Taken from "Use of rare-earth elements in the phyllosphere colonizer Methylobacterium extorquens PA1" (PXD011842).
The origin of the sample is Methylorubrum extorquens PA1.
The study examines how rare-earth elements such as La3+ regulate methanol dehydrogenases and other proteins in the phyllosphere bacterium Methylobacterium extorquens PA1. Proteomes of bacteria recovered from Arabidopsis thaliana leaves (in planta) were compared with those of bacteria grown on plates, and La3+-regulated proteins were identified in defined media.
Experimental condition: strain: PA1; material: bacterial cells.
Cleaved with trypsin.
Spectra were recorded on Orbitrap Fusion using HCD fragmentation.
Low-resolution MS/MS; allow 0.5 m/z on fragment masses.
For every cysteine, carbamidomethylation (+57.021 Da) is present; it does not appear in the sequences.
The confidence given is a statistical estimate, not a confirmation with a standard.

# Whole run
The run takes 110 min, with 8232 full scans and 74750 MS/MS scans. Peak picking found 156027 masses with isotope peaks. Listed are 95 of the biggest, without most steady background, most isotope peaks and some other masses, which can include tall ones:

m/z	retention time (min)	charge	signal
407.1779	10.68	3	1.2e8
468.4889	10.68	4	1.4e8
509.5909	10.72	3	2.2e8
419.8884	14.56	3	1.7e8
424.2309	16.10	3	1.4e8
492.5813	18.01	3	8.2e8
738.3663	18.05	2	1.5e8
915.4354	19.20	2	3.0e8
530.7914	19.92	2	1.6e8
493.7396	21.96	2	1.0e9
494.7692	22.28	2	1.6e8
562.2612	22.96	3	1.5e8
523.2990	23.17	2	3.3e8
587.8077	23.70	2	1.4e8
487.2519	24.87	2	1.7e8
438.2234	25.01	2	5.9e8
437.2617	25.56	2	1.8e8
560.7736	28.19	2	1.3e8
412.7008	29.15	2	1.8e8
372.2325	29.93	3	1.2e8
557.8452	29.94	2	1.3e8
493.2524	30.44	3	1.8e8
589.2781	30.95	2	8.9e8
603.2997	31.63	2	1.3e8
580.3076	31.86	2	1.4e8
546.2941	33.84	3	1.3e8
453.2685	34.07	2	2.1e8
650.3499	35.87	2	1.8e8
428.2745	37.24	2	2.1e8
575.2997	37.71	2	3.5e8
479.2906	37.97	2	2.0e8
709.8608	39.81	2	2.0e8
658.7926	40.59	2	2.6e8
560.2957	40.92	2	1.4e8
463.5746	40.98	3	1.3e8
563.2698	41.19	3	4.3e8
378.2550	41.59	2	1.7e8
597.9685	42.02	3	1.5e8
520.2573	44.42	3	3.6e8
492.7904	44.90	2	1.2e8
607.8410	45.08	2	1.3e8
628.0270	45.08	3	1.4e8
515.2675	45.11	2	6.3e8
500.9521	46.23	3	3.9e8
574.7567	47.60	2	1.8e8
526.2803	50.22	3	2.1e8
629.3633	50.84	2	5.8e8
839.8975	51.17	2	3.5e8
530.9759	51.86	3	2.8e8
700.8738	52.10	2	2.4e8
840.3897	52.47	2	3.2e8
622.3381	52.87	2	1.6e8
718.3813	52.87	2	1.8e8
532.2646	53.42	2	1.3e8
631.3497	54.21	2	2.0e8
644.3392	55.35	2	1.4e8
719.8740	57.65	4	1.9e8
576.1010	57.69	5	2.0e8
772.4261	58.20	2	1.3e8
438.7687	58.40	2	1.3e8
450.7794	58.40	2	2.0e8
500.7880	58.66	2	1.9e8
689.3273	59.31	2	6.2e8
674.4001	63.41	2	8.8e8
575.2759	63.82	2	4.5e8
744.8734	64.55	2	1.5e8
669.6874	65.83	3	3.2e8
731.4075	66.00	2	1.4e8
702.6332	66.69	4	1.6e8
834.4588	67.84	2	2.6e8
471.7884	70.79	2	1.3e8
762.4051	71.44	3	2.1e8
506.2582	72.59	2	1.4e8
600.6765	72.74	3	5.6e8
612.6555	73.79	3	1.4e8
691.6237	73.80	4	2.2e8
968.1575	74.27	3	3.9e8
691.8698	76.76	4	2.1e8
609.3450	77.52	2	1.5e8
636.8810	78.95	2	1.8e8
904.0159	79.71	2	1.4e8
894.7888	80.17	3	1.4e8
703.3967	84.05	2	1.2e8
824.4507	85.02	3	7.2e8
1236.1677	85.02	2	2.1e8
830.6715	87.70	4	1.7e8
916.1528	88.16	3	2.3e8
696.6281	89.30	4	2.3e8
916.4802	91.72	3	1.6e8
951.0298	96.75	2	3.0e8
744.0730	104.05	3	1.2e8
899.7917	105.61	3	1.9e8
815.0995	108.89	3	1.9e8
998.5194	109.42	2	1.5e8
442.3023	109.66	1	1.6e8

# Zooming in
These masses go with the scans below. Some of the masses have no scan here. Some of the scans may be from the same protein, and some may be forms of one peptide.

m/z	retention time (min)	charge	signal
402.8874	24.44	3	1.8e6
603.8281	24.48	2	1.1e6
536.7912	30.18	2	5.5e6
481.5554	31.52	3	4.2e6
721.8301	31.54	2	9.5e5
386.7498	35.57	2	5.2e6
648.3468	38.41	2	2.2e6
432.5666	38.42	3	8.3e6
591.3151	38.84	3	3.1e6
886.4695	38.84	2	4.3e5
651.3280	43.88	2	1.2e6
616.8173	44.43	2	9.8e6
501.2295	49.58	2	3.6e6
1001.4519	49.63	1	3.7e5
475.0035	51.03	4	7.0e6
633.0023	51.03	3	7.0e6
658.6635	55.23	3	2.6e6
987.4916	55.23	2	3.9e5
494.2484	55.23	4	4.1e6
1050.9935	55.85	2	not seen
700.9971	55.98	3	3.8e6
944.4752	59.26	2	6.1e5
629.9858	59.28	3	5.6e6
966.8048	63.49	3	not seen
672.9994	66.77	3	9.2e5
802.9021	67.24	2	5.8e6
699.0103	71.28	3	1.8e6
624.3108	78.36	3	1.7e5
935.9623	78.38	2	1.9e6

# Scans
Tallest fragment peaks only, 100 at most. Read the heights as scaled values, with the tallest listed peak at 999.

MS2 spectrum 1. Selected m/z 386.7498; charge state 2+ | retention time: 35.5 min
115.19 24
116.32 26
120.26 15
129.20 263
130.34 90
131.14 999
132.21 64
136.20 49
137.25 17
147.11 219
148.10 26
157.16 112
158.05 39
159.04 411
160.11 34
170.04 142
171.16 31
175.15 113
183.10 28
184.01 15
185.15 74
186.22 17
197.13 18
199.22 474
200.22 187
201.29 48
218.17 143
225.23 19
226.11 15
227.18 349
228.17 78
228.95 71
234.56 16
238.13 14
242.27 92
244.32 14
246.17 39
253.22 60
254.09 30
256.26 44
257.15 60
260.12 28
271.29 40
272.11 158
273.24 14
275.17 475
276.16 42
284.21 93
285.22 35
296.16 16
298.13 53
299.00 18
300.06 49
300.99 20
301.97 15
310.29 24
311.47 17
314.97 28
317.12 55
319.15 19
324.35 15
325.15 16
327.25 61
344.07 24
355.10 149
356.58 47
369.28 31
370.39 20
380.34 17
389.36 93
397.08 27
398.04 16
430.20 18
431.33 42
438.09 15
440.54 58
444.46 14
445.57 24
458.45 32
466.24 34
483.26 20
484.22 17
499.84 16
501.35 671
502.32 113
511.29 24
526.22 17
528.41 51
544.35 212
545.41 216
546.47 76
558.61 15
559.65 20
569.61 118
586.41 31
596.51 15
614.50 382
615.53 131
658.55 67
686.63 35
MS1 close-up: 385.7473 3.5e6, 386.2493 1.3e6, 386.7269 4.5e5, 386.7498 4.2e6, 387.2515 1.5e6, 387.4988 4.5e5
Match: SAILLGAK
Est. probability: 75%
Also possible: SALLLGAK (20%)
I/L variants: identical fragment masses.
Protein: Putative zink-containing alcohol dehydrogenase (TK0001_3566, A0A2N9AS35, Methylorubrum extorquens)
Peak labels, taking the likeliest candidate:
131.14,a2
147.11,y1
159.04,b2
218.17,y2
257.15,y3-18
272.11,b3
275.17,y3
501.35,y5
502.32,y5 M+1
614.50,y6
615.53,y6 M+1

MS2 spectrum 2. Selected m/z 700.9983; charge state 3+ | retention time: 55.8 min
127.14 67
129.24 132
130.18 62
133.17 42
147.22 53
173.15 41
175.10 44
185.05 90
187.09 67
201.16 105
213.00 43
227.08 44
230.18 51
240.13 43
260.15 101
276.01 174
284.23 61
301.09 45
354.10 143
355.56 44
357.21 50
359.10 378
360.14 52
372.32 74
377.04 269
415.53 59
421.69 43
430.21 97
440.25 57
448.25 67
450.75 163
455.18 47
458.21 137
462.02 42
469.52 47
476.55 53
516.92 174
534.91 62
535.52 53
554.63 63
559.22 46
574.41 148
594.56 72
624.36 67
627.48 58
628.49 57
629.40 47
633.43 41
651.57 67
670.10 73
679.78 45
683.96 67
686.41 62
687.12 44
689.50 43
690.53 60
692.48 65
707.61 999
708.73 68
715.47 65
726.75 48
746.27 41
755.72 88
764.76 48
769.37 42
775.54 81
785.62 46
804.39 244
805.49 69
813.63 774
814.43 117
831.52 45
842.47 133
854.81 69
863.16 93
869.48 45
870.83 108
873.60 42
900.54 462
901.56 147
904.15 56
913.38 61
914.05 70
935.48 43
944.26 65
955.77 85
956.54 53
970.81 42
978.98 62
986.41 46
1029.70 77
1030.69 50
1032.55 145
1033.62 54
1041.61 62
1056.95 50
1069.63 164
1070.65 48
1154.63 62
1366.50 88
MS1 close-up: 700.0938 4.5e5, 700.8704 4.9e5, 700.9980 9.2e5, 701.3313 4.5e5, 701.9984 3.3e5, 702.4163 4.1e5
Match: CDTVPDPEIEDDRDAIIK
Est. probability: 99%
Protein: Putative zink-containing alcohol dehydrogenase (TK0001_3566, A0A2N9AS35, Methylorubrum extorquens)
Peak labels:
147.22,y1
260.15,y2
276.01,b2
359.10,y9^3 or b3-18
377.04,b3
458.21,b4-18
559.22,y5
707.61,y12^2
715.47,y6
804.39,y14-18^2
813.63,y14^2
863.16,y15^2

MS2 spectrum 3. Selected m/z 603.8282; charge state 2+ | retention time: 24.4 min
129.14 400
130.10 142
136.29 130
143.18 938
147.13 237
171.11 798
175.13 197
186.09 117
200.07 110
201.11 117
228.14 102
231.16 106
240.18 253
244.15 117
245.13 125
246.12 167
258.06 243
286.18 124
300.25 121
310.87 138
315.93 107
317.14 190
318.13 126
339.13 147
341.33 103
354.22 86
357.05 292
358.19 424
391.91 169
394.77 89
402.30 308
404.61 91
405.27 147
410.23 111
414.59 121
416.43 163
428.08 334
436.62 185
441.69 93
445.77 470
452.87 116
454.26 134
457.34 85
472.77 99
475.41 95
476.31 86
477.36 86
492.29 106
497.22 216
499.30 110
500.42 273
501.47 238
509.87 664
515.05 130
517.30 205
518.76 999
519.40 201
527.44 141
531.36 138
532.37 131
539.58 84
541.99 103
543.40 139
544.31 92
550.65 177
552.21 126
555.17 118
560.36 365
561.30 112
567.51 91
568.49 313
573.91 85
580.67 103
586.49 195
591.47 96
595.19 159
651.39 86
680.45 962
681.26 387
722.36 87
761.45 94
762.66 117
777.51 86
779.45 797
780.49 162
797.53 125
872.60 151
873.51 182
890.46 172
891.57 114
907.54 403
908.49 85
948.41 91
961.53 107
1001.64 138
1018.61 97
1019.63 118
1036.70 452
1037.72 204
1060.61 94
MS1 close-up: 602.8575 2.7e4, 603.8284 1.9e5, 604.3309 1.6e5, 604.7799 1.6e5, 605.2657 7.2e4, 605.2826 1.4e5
Match: AVEQVYDRVK
Est. probability: 99%
Protein: Putative zink-containing alcohol dehydrogenase (TK0001_3566, A0A2N9AS35, Methylorubrum extorquens)
Peak labels:
129.14,y1-18
143.18,a2
147.13,y1
171.11,b2
228.14,y2-18
246.12,y2
300.25,b3
402.30,y3
410.23,b4-18
428.08,b4
499.30,y4-18 or a5
517.30,y4
518.76,y8^2
568.49,y9^2
680.45,y5
681.26,y5 M+1
761.45,y6-18
779.45,y6
780.49,y6 M+1
890.46,y7-17
891.57,y7-17 M+1
907.54,y7
908.49,y7 M+1
961.53,b8
1036.70,y8
1037.72,y8 M+1
1060.61,b9

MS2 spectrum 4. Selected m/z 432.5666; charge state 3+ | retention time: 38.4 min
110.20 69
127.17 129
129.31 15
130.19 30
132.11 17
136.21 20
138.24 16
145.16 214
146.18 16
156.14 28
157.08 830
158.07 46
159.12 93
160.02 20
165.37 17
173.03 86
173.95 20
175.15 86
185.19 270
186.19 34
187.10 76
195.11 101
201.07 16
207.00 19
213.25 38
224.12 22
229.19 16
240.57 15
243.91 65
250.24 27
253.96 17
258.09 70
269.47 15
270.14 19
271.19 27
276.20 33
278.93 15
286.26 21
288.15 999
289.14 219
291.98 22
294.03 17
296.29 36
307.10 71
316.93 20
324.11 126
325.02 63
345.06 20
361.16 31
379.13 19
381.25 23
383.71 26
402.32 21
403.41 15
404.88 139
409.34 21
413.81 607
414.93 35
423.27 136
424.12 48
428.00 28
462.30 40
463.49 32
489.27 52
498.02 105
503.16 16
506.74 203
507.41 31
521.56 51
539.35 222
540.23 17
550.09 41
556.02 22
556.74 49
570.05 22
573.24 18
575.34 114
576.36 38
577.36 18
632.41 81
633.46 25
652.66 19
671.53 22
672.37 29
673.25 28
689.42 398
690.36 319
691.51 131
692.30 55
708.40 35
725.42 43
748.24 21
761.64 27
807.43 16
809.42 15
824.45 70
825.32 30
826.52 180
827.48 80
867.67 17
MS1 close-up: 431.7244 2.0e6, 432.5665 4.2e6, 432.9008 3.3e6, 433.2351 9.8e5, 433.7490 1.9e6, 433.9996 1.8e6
Match: ALVWHGTQDIR
Est. probability: 99%
Protein: Putative zink-containing alcohol dehydrogenase (TK0001_3566, A0A2N9AS35, Methylorubrum extorquens)
Peak labels:
110.20,imm(H)
157.08,y1-18 or a2
159.12,imm(W)
175.15,y1
185.19,b2
271.19,y2-17
288.15,y2
404.88,y7-18^2
413.81,y7^2
498.02,y8-18^2
506.74,y8^2
632.41,y5
633.46,y5 M+1
689.42,y6
826.52,y7
827.48,y7 M+1

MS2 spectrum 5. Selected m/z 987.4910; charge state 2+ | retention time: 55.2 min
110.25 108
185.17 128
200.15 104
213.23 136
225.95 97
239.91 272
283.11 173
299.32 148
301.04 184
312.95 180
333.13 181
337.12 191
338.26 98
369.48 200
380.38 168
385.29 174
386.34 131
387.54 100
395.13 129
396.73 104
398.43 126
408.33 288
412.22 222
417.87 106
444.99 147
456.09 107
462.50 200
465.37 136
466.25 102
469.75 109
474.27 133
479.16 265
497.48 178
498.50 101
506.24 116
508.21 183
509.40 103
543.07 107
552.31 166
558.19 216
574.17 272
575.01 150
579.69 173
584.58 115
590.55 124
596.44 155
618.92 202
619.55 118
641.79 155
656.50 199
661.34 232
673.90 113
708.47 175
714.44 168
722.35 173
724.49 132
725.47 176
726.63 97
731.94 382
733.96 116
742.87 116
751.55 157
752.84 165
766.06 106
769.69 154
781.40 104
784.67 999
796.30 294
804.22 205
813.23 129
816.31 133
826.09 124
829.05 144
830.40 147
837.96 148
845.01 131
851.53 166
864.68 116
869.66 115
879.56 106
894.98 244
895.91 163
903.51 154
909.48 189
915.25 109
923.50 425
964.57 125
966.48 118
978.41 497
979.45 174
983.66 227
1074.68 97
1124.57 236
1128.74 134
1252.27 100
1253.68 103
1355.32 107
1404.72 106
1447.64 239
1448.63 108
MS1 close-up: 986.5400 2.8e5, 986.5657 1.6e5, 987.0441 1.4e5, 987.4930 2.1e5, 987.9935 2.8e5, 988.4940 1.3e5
Match: KGDILGHEFMGEVVETGR
Est. probability: 99%
Protein: Putative zink-containing alcohol dehydrogenase (TK0001_3566, A0A2N9AS35, Methylorubrum extorquens)
Peak labels:
110.25,imm(H)
283.11,b3-18
301.04,b3
333.13,y3
724.49,y13^2
894.98,y16^2
923.50,y17^2
978.41,parent-18^2
1124.57,y10
1128.74,b10
1253.68,y11
1447.64,y13
1448.63,y13 M+1

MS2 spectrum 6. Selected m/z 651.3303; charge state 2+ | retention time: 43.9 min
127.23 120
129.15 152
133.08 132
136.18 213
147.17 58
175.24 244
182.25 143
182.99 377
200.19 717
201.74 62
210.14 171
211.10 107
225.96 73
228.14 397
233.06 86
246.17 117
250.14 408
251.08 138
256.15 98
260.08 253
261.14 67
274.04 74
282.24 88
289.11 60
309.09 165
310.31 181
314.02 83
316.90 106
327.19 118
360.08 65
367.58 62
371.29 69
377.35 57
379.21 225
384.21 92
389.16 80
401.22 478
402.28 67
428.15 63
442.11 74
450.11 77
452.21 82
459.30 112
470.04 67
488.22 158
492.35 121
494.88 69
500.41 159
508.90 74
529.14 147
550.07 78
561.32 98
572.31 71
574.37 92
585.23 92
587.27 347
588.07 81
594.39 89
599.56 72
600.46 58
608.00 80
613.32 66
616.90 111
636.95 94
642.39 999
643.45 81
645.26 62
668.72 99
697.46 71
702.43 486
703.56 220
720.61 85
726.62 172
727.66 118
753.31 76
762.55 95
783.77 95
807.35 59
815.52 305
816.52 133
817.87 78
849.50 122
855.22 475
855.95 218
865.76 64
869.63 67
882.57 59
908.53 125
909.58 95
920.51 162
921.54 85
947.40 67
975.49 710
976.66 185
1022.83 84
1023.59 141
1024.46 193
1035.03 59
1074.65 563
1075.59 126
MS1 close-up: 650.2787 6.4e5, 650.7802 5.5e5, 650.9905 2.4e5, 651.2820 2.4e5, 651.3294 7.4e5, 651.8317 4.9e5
Match: QVVCIDSVPER
Est. probability: 99%
Protein: Putative zink-containing alcohol dehydrogenase (TK0001_3566, A0A2N9AS35, Methylorubrum extorquens)
Peak labels:
175.24,y1
200.19,a2
210.14,b2-18
228.14,b2
310.31,b3-17
327.19,b3
384.21,y3-17
401.22,y3
402.28,y3 M+1
459.30,a4
500.41,y4
572.31,a5
587.27,y5
642.39,parent-18^2
697.46,b6-18
702.43,y6
703.56,y6 M+1
815.52,y7
816.52,y7 M+1
975.49,y8
976.66,y8 M+1
1074.65,y9
1075.59,y9 M+1

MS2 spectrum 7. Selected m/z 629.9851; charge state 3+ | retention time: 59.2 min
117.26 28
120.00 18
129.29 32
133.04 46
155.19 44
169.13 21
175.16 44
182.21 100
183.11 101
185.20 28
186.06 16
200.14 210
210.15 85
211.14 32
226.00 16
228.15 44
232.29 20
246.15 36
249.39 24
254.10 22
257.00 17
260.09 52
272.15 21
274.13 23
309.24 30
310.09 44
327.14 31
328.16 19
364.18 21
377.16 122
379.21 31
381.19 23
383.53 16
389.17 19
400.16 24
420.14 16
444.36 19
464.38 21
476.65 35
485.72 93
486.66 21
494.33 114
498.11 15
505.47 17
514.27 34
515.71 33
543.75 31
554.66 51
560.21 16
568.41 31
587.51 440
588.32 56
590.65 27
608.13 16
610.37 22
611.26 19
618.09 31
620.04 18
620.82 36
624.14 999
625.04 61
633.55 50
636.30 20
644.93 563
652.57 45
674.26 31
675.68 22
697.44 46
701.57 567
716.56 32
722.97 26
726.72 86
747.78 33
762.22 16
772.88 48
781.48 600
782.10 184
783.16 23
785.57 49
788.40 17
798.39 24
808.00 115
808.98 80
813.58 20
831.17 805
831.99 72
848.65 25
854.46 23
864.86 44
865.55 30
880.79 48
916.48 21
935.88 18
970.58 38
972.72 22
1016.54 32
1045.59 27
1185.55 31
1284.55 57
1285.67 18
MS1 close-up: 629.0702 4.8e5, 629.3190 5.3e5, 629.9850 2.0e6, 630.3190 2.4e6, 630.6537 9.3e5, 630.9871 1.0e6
Match: QVVCIDSVPERLDMAR
Est. probability: 99%
Protein: Putative zink-containing alcohol dehydrogenase (TK0001_3566, A0A2N9AS35, Methylorubrum extorquens)
Peak labels:
175.16,y1
200.14,a2
210.15,b2-18
246.15,y2
309.24,b3-18
327.14,b3
377.16,y3
485.72,y8-17^2 or y8-18^2
494.33,y8^2
543.75,y9^2
587.51,y10^2 or y15^3
624.14,parent-18^3
644.93,y11^2
701.57,y12^2
781.48,y13^2
831.17,y14^2

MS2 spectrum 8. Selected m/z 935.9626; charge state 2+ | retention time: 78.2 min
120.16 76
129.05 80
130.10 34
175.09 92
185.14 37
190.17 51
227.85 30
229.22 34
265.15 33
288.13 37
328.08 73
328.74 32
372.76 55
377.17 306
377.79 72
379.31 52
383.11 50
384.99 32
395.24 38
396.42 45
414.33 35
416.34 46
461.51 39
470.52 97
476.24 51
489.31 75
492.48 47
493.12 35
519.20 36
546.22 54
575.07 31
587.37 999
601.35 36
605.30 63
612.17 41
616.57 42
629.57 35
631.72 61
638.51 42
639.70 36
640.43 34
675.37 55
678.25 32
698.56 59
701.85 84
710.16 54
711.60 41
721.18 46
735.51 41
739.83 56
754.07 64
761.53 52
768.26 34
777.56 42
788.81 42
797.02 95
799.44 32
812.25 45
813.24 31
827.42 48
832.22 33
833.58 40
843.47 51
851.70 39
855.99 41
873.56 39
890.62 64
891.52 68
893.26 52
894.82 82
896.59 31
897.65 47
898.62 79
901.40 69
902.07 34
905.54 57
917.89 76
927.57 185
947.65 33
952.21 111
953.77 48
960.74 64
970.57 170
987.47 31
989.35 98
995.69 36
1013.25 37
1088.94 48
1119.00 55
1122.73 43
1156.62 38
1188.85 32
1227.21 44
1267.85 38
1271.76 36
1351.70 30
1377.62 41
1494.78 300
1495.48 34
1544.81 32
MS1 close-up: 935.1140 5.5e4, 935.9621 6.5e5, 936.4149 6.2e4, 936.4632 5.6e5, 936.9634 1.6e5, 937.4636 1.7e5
Against scan 7, the neutral mass is about 17.02 Da lighter. Recurring here: that scan's y1, y3 and y12^2.
Match: [-17.0265]-QVVCIDSVPERLDMAR
Est. probability: 99%
Protein: Putative zink-containing alcohol dehydrogenase (TK0001_3566, A0A2N9AS35, Methylorubrum extorquens)
Peak labels:
175.09,y1
229.22,y2-17
377.17,y3
587.37,y10^2
605.30,y5
701.85,y12^2
761.53,y6
768.26,b7-17
970.57,y8-17
987.47,y8
1156.62,y10-17
1351.70,a12
1494.78,b13
1544.81,y13-17

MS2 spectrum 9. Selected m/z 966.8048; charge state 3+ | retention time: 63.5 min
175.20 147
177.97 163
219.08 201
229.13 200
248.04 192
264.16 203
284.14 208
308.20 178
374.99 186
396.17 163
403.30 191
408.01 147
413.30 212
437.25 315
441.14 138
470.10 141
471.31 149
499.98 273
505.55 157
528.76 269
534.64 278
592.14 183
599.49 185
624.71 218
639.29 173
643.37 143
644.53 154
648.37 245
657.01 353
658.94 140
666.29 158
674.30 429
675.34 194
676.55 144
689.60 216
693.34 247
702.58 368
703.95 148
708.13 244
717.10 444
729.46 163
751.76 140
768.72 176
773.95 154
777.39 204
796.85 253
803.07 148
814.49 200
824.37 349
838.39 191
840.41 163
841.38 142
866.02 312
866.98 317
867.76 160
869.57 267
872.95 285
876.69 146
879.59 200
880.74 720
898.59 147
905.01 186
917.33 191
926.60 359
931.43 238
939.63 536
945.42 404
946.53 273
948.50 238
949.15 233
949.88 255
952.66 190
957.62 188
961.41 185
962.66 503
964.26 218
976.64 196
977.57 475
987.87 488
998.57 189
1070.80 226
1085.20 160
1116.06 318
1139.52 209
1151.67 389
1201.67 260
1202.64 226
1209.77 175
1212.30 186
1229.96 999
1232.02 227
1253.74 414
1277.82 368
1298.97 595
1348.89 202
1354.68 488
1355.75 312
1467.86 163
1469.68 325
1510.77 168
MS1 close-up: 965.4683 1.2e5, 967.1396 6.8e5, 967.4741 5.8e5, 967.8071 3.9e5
Match: VFGHGTAGLFGYSHLTGGYPGGQAEYVR
Est. probability: 99%
Protein: Putative zink-containing alcohol dehydrogenase (TK0001_3566, A0A2N9AS35, Methylorubrum extorquens)
Peak labels:
175.20,y1
229.13,b2-18
437.25,y3
441.14,b4
599.49,b6
674.30,b20^3
693.34,b21^3
803.07,y15^2
840.41,b9
866.02,y25^3
879.59,y8
880.74,b18^2
976.64,y9
1139.52,y10
1229.96,y24^2
1232.02,b25^2
1253.74,y12
1354.68,y13
1355.75,y13 M+1
1467.86,y14

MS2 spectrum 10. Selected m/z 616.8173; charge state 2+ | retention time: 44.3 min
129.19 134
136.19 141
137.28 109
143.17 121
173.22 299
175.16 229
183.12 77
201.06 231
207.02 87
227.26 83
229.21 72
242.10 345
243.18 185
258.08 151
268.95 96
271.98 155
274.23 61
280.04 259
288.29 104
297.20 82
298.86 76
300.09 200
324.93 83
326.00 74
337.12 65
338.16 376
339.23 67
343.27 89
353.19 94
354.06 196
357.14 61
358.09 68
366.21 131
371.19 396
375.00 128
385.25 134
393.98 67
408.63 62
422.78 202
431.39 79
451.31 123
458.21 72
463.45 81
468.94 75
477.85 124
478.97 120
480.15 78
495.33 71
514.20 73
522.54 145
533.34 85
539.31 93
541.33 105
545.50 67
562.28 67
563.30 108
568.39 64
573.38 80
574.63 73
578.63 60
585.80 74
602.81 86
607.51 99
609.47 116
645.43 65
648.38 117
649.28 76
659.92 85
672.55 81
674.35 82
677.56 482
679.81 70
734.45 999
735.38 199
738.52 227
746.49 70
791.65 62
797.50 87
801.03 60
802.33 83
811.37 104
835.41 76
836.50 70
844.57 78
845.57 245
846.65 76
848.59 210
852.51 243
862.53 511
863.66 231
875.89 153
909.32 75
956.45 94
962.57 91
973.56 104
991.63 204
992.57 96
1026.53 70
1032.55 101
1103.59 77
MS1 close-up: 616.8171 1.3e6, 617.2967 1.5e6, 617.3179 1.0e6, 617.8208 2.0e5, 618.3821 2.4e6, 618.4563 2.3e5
Match: AGLEQGPELYR
Est. probability: 99%
Protein: Putative zink-containing alcohol dehydrogenase (TK0001_3566, A0A2N9AS35, Methylorubrum extorquens)
Peak labels:
129.19,b2
136.19,imm(Y)
175.16,y1
242.10,b3
338.16,y2
343.27,a4
353.19,b4-18
371.19,b4
451.31,y3
539.31,b6-17
562.28,y4-18
563.30,y4-17
677.56,y5
734.45,y6
735.38,y6 M+1
844.57,y7-18
862.53,y7
863.66,y7 M+1
973.56,y8-18
991.63,y8
992.57,y8 M+1

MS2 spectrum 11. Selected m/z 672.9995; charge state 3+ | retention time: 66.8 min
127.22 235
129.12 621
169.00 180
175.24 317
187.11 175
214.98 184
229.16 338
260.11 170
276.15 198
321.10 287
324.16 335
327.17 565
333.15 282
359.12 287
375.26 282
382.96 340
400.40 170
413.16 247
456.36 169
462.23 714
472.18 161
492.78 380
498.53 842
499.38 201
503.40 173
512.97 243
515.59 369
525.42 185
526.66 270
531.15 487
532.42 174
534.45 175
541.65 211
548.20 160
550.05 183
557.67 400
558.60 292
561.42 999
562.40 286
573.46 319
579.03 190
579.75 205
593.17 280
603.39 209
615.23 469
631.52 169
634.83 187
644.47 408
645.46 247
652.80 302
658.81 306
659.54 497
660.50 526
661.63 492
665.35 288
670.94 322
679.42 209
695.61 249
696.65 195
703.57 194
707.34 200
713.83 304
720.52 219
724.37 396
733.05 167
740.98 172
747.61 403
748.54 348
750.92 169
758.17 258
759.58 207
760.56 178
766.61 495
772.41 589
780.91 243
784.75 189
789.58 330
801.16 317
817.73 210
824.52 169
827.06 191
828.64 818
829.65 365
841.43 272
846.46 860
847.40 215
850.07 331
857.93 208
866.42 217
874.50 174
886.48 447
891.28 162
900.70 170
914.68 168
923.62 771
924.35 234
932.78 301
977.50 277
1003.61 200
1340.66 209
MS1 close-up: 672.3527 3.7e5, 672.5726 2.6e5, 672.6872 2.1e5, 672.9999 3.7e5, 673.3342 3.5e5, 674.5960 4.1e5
Match: K[+43.0058]GDILGHEFMGEVVETGR
Est. probability: 25%
Also possible: [+43.0058]-KGDILGHEFMGEVVETGR (10%)
Localization is not certain.
Protein: Putative zink-containing alcohol dehydrogenase (TK0001_3566, A0A2N9AS35, Methylorubrum extorquens), if the peptide is right
Peak labels, taking the likeliest candidate:
175.24,y1
229.16,b2
333.15,y3
382.96,b7^2
462.23,y4
561.42,y5
562.40,y5 M+1
615.23,b11^2 or b17^3
660.50,y6
679.42,b12^2
724.37,y13^2
780.91,y14^2
789.58,y7
846.46,y8
847.40,y8 M+1
923.62,y17^2
977.50,y9

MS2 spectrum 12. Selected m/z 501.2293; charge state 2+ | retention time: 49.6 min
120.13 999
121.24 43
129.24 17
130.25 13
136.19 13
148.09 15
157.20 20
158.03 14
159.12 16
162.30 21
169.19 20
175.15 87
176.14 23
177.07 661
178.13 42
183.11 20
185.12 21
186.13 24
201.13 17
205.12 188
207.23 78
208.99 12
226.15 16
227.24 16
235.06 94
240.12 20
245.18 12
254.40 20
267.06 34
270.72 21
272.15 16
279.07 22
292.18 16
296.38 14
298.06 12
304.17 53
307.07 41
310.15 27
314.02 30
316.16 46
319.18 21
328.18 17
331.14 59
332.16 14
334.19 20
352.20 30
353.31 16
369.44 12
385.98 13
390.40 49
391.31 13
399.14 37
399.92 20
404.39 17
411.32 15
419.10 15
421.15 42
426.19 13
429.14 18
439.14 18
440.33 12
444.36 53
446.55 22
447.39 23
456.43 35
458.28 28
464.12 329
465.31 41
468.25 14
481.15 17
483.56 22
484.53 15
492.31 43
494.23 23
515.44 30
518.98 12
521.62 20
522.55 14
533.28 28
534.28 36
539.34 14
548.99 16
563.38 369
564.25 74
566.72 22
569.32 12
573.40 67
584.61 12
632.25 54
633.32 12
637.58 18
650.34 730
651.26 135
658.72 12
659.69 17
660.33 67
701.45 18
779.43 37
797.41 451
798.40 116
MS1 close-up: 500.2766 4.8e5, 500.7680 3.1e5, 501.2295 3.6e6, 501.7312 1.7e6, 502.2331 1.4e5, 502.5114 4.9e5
Match: GFFSVCER
Est. probability: 99%
Protein: Putative zink-containing alcohol dehydrogenase (TK0001_3566, A0A2N9AS35, Methylorubrum extorquens)
Peak labels:
120.13,imm(F)
157.20,y1-18
175.15,y1
177.07,a2
205.12,b2
304.17,y2
334.19,b3-18
352.20,b3
421.15,b4-18
464.12,y3
465.31,y3 M+1
563.38,y4
564.25,y4 M+1
632.25,y5-18
650.34,y5
651.26,y5 M+1
779.43,y6-18
797.41,y6
798.40,y6 M+1

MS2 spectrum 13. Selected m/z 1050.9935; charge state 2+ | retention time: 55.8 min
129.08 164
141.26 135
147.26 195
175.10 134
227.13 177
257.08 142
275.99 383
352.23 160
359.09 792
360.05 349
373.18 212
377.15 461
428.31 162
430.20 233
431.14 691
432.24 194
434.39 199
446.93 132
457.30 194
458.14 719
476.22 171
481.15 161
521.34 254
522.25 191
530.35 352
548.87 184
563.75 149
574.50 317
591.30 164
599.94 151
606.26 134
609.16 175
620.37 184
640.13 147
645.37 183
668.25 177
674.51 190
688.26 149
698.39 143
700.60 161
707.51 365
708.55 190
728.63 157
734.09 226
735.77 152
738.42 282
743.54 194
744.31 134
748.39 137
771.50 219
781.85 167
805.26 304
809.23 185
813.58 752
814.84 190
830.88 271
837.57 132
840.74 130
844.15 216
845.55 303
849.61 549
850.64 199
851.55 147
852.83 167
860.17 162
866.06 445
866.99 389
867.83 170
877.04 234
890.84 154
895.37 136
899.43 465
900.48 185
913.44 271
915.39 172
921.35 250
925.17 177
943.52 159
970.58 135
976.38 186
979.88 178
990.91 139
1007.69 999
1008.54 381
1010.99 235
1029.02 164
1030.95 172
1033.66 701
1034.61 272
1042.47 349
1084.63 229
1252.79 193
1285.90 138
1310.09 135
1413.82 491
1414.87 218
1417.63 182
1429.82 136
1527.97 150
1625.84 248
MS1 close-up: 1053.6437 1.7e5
Same neutral mass as scan 2, in a different charge state and at about the same time. Recurring here: scan 2's b2, b3, y1, y12^2 and y14^2.
Match: CDTVPDPEIEDDRDAIIK
Est. probability: 99%
Protein: Putative zink-containing alcohol dehydrogenase (TK0001_3566, A0A2N9AS35, Methylorubrum extorquens)
Peak labels:
129.08,y1-18
147.26,y1
275.99,b2
359.09,b3-18
373.18,y3
377.15,b3
458.14,b4-18
476.22,b4
688.26,b6
698.39,y6-17 or y12-18^2
707.51,y12^2
813.58,y14^2
1042.47,parent-18^2
1413.82,y12
1414.87,y12 M+1
1625.84,y14

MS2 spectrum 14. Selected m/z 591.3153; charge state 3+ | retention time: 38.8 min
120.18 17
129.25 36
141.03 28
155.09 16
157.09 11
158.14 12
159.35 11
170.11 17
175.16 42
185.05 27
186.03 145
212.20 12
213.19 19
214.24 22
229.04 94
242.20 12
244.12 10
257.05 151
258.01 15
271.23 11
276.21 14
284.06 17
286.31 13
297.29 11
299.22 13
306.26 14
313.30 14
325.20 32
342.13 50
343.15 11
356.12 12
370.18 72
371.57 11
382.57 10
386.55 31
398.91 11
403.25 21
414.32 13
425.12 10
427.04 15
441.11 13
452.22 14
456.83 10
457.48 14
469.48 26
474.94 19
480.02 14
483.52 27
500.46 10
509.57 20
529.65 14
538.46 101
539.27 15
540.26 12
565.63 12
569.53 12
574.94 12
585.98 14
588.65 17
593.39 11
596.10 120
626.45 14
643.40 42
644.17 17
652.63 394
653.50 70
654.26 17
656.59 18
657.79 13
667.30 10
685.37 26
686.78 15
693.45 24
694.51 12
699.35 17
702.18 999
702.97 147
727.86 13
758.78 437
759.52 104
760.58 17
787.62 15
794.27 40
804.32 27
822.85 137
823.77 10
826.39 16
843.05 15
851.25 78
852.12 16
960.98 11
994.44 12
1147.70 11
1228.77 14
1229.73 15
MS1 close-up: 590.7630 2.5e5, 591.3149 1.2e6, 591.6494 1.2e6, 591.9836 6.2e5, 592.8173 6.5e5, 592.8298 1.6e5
Match: AGGAIVIDNSRESVVER
Est. probability: 99%
Protein: Putative zink-containing alcohol dehydrogenase (TK0001_3566, A0A2N9AS35, Methylorubrum extorquens)
Peak labels:
175.16,y1
186.03,b3
229.04,a4
257.05,b4
342.13,a5
370.18,b5
403.25,y3
538.46,y9^2
596.10,y10^2
643.40,y11-18^2
652.63,y11^2
685.37,b14^2
702.18,y12^2
758.78,y13^2
822.85,y15^2
851.25,y16^2

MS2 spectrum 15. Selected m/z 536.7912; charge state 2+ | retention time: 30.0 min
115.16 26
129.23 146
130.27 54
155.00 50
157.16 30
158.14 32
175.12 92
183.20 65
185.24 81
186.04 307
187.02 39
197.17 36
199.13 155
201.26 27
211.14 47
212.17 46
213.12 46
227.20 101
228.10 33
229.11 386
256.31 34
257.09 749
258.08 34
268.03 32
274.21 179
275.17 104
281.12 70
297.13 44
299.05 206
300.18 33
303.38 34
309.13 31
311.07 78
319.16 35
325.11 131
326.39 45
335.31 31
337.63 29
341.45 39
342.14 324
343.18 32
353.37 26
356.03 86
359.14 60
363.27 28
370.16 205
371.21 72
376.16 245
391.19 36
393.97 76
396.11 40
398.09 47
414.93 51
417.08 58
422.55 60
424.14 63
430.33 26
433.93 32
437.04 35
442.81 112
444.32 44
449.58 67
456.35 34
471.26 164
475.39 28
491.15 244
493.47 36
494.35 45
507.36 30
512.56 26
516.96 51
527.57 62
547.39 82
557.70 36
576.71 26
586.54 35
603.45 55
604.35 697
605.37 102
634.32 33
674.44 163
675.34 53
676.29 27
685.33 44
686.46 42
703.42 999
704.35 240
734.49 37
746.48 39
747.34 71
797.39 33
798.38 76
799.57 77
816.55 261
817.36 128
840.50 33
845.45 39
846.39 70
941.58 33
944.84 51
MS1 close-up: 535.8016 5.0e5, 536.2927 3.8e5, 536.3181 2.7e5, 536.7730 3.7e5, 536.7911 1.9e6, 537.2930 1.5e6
Against scan 14, the neutral mass is about 699.36 Da lighter. The peaks in common include that scan's b3, b4, b5 and y1.
Match: AGGAIVIDNSR
Est. probability: 99%
Protein: Putative zink-containing alcohol dehydrogenase (TK0001_3566, A0A2N9AS35, Methylorubrum extorquens)
Peak labels:
175.12,y1
186.04,b3
229.11,a4
257.09,b4
359.14,y3-17
370.16,b5
371.21,b5 M+1
376.16,y3
491.15,y4
604.35,y5
605.37,y5 M+1
685.33,y6-18
703.42,y6
704.35,y6 M+1
816.55,y7
817.36,y7 M+1

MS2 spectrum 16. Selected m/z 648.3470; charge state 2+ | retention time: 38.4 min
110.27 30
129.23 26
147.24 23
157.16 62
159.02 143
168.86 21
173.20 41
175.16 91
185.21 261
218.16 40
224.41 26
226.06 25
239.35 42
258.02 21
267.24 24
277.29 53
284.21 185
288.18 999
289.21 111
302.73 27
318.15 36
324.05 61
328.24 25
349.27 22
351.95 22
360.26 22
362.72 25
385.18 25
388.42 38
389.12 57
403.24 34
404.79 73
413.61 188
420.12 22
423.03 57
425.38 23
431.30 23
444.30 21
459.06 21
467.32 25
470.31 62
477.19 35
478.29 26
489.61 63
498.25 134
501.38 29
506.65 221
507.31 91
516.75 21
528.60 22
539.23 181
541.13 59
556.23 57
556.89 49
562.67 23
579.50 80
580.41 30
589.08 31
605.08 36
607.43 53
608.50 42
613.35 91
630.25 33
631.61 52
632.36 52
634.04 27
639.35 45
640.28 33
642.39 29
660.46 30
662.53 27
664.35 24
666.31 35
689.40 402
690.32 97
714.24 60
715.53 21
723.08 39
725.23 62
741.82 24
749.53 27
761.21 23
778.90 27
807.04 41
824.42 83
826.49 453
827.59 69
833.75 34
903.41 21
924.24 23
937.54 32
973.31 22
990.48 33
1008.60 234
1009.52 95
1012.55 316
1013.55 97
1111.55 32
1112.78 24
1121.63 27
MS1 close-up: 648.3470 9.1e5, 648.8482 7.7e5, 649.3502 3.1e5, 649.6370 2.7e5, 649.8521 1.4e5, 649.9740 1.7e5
Same neutral mass as scan 4, in a different charge state and at about the same time. The peaks in common include scan 4's b2, y1, y2, y6, y7, y7^2 and y8^2.
Match: ALVWHGTQDIR
Est. probability: 99%
Protein: Putative zink-containing alcohol dehydrogenase (TK0001_3566, A0A2N9AS35, Methylorubrum extorquens)
Peak labels:
159.02,imm(W)
175.16,y1
185.21,b2
284.21,b3
288.18,y2
403.24,y3
413.61,y7^2
470.31,b4
506.65,y8^2
607.43,b5
664.35,b6
689.40,y6
690.32,y6 M+1
826.49,y7
827.59,y7 M+1
990.48,b9-18
1008.60,b9
1009.52,b9 M+1
1012.55,y8
1013.55,y8 M+1
1111.55,y9
1121.63,b10

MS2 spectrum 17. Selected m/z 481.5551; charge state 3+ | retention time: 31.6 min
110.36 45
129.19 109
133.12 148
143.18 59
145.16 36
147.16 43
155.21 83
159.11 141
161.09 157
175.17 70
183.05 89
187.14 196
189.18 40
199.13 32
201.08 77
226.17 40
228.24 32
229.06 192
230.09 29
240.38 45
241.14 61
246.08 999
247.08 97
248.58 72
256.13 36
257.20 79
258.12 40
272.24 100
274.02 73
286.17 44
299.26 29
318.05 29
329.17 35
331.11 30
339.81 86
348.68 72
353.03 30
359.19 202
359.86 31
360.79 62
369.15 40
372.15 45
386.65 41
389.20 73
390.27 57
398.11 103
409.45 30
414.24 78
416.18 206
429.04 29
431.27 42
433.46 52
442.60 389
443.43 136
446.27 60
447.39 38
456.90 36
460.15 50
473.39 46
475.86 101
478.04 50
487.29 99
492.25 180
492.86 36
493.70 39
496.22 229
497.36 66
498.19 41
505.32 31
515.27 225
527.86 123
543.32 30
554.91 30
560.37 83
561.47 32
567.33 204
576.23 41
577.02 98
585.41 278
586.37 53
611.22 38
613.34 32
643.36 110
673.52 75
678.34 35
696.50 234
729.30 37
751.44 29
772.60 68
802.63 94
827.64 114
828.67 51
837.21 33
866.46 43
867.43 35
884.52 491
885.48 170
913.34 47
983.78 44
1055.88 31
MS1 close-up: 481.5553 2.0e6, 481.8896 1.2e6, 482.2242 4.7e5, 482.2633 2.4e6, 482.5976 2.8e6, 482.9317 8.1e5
Match: CIDAVGMEAHSPR
Est. probability: 99%
Protein: Putative zink-containing alcohol dehydrogenase (TK0001_3566, A0A2N9AS35, Methylorubrum extorquens)
Peak labels:
133.12,a1
175.17,y1
246.08,a2
272.24,y2
339.81,y6-18^2
359.19,y3
389.20,b3
442.60,y8^2
460.15,b4
475.86,parent-18^3
492.25,y9^2
496.22,y4
497.36,y4 M+1
527.86,y10^2
567.33,y5
585.41,y11^2
696.50,y6
827.64,y7
828.67,y7 M+1
884.52,y8
885.48,y8 M+1

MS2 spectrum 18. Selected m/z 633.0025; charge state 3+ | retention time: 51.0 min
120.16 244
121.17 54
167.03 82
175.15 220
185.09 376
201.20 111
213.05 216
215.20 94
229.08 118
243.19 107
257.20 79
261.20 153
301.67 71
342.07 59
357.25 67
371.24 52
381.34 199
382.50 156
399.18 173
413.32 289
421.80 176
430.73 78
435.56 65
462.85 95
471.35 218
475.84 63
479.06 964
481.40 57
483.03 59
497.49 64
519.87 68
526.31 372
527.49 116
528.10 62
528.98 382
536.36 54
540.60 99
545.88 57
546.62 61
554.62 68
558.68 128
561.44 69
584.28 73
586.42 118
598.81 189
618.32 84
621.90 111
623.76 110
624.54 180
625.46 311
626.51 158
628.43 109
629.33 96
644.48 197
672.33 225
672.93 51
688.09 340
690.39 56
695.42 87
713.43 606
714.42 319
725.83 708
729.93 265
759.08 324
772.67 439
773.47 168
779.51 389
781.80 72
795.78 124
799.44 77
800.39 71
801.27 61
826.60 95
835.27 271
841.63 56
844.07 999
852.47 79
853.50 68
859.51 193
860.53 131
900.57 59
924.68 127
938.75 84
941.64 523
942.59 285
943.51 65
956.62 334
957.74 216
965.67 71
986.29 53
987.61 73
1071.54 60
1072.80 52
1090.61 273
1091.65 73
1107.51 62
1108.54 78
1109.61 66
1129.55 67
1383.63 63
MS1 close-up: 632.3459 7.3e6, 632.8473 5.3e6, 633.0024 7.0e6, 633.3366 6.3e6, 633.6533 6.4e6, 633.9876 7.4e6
Match: RIEEGQIDPSFVITHR
Est. probability: 99%
Protein: Putative zink-containing alcohol dehydrogenase (TK0001_3566, A0A2N9AS35, Methylorubrum extorquens)
Peak labels:
120.16,imm(F)
175.15,y1
357.25,b6^2
371.24,a3
381.34,b3-18
399.18,b3
413.32,y3
471.35,b8^2
479.06,y8^2
519.87,b9^2
526.31,y4
527.49,y4 M+1
536.36,y9^2
625.46,y5
626.51,y5 M+1
695.42,b6-18
713.43,b6
714.42,b6 M+1
772.67,y6
773.47,y6 M+1
826.60,b7
841.63,y7-18
859.51,y7
860.53,y7 M+1
941.64,b8
942.59,b8 M+1
956.62,y8
957.74,y8 M+1
1071.54,y9

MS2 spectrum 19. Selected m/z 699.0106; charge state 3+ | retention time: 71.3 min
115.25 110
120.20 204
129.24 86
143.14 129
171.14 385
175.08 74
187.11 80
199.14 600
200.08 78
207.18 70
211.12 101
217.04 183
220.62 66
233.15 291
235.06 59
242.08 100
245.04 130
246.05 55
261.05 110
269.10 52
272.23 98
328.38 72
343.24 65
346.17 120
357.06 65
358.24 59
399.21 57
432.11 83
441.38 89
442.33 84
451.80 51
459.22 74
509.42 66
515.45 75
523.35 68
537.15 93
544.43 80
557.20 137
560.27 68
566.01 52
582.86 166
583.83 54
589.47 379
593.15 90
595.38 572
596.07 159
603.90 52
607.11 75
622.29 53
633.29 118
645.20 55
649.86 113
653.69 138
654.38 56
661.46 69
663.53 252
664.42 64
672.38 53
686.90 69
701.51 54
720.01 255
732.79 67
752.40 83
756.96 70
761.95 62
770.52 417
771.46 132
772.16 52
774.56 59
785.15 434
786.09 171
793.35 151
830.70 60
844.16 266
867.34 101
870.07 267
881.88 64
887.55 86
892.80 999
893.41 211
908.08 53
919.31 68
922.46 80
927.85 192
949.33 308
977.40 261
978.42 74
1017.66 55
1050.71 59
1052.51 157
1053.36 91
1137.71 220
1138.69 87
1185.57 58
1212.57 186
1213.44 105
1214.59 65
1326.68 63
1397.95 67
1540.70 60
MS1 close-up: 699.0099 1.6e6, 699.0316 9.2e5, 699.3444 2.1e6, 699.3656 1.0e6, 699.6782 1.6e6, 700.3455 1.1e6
Match: VVIPFTIICGECDQCKR
Est. probability: 98%
Protein: Putative zink-containing alcohol dehydrogenase (TK0001_3566, A0A2N9AS35, Methylorubrum extorquens)
Peak labels:
120.20,imm(F)
171.14,a2
175.08,y1
199.14,b2
589.47,y14-18^3
595.38,y14^3
633.29,y15^3
663.53,y10^2
720.01,y11^2
770.52,b7 or y12^2
844.16,y13^2
892.80,y14^2
949.33,y15^2
977.40,y7-18
1052.51,y8
1053.36,y8 M+1
1212.57,y9
1213.44,y9 M+1

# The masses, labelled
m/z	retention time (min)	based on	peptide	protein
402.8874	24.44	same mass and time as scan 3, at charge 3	AVEQVYDRVK	Putative zink-containing alcohol dehydrogenase (A0A2N9AS35)
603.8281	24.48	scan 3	AVEQVYDRVK	Putative zink-containing alcohol dehydrogenase (A0A2N9AS35)
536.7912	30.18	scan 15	AGGAIVIDNSR	Putative zink-containing alcohol dehydrogenase (A0A2N9AS35)
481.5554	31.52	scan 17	CIDAVGMEAHSPR	Putative zink-containing alcohol dehydrogenase (A0A2N9AS35)
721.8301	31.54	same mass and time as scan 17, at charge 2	CIDAVGMEAHSPR	Putative zink-containing alcohol dehydrogenase (A0A2N9AS35)
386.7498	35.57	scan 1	SAILLGAK (I or L uncertain)	Putative zink-containing alcohol dehydrogenase (A0A2N9AS35)
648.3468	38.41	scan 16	ALVWHGTQDIR	Putative zink-containing alcohol dehydrogenase (A0A2N9AS35)
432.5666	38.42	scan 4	ALVWHGTQDIR	Putative zink-containing alcohol dehydrogenase (A0A2N9AS35)
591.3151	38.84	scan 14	AGGAIVIDNSRESVVER	Putative zink-containing alcohol dehydrogenase (A0A2N9AS35)
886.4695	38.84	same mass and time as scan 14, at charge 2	AGGAIVIDNSRESVVER	Putative zink-containing alcohol dehydrogenase (A0A2N9AS35)
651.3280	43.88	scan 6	QVVCIDSVPER	Putative zink-containing alcohol dehydrogenase (A0A2N9AS35)
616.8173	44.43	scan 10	AGLEQGPELYR	Putative zink-containing alcohol dehydrogenase (A0A2N9AS35)
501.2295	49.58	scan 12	GFFSVCER	Putative zink-containing alcohol dehydrogenase (A0A2N9AS35)
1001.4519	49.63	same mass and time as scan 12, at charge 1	GFFSVCER	Putative zink-containing alcohol dehydrogenase (A0A2N9AS35)
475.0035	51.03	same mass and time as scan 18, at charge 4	RIEEGQIDPSFVITHR	Putative zink-containing alcohol dehydrogenase (A0A2N9AS35)
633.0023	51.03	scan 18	RIEEGQIDPSFVITHR	Putative zink-containing alcohol dehydrogenase (A0A2N9AS35)
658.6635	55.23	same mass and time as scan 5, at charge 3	KGDILGHEFMGEVVETGR	Putative zink-containing alcohol dehydrogenase (A0A2N9AS35)
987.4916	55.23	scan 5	KGDILGHEFMGEVVETGR	Putative zink-containing alcohol dehydrogenase (A0A2N9AS35)
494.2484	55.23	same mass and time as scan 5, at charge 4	KGDILGHEFMGEVVETGR	Putative zink-containing alcohol dehydrogenase (A0A2N9AS35)
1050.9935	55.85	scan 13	CDTVPDPEIEDDRDAIIK	Putative zink-containing alcohol dehydrogenase (A0A2N9AS35)
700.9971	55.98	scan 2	CDTVPDPEIEDDRDAIIK	Putative zink-containing alcohol dehydrogenase (A0A2N9AS35)
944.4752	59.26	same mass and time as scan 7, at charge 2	QVVCIDSVPERLDMAR	Putative zink-containing alcohol dehydrogenase (A0A2N9AS35)
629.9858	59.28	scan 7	QVVCIDSVPERLDMAR	Putative zink-containing alcohol dehydrogenase (A0A2N9AS35)
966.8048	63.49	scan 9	VFGHGTAGLFGYSHLTGGYPGGQAEYVR	Putative zink-containing alcohol dehydrogenase (A0A2N9AS35)
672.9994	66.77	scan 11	K[+43.0058]GDILGHEFMGEVVETGR (only a guess)	Putative zink-containing alcohol dehydrogenase (A0A2N9AS35), if the peptide is right
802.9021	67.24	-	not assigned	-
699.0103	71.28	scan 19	VVIPFTIICGECDQCKR	Putative zink-containing alcohol dehydrogenase (A0A2N9AS35)
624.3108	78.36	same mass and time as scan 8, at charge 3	[-17.0265]-QVVCIDSVPERLDMAR	Putative zink-containing alcohol dehydrogenase (A0A2N9AS35)
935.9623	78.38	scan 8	[-17.0265]-QVVCIDSVPERLDMAR	Putative zink-containing alcohol dehydrogenase (A0A2N9AS35)

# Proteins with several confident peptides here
- Scans 1, 2, 3, 4, 5, 6, 7, 8, 9, 10, 12, 13, 14, 15, 16, 17, 18 and 19: 15 peptides of Putative zink-containing alcohol dehydrogenase (TK0001_3566, A0A2N9AS35, Methylorubrum extorquens). These scans cover residues 3-31, 54-71, 83-107, 118-145, 205-245, 258-280 and 348-374 of its 390 residues. Scan 11 may belong here too.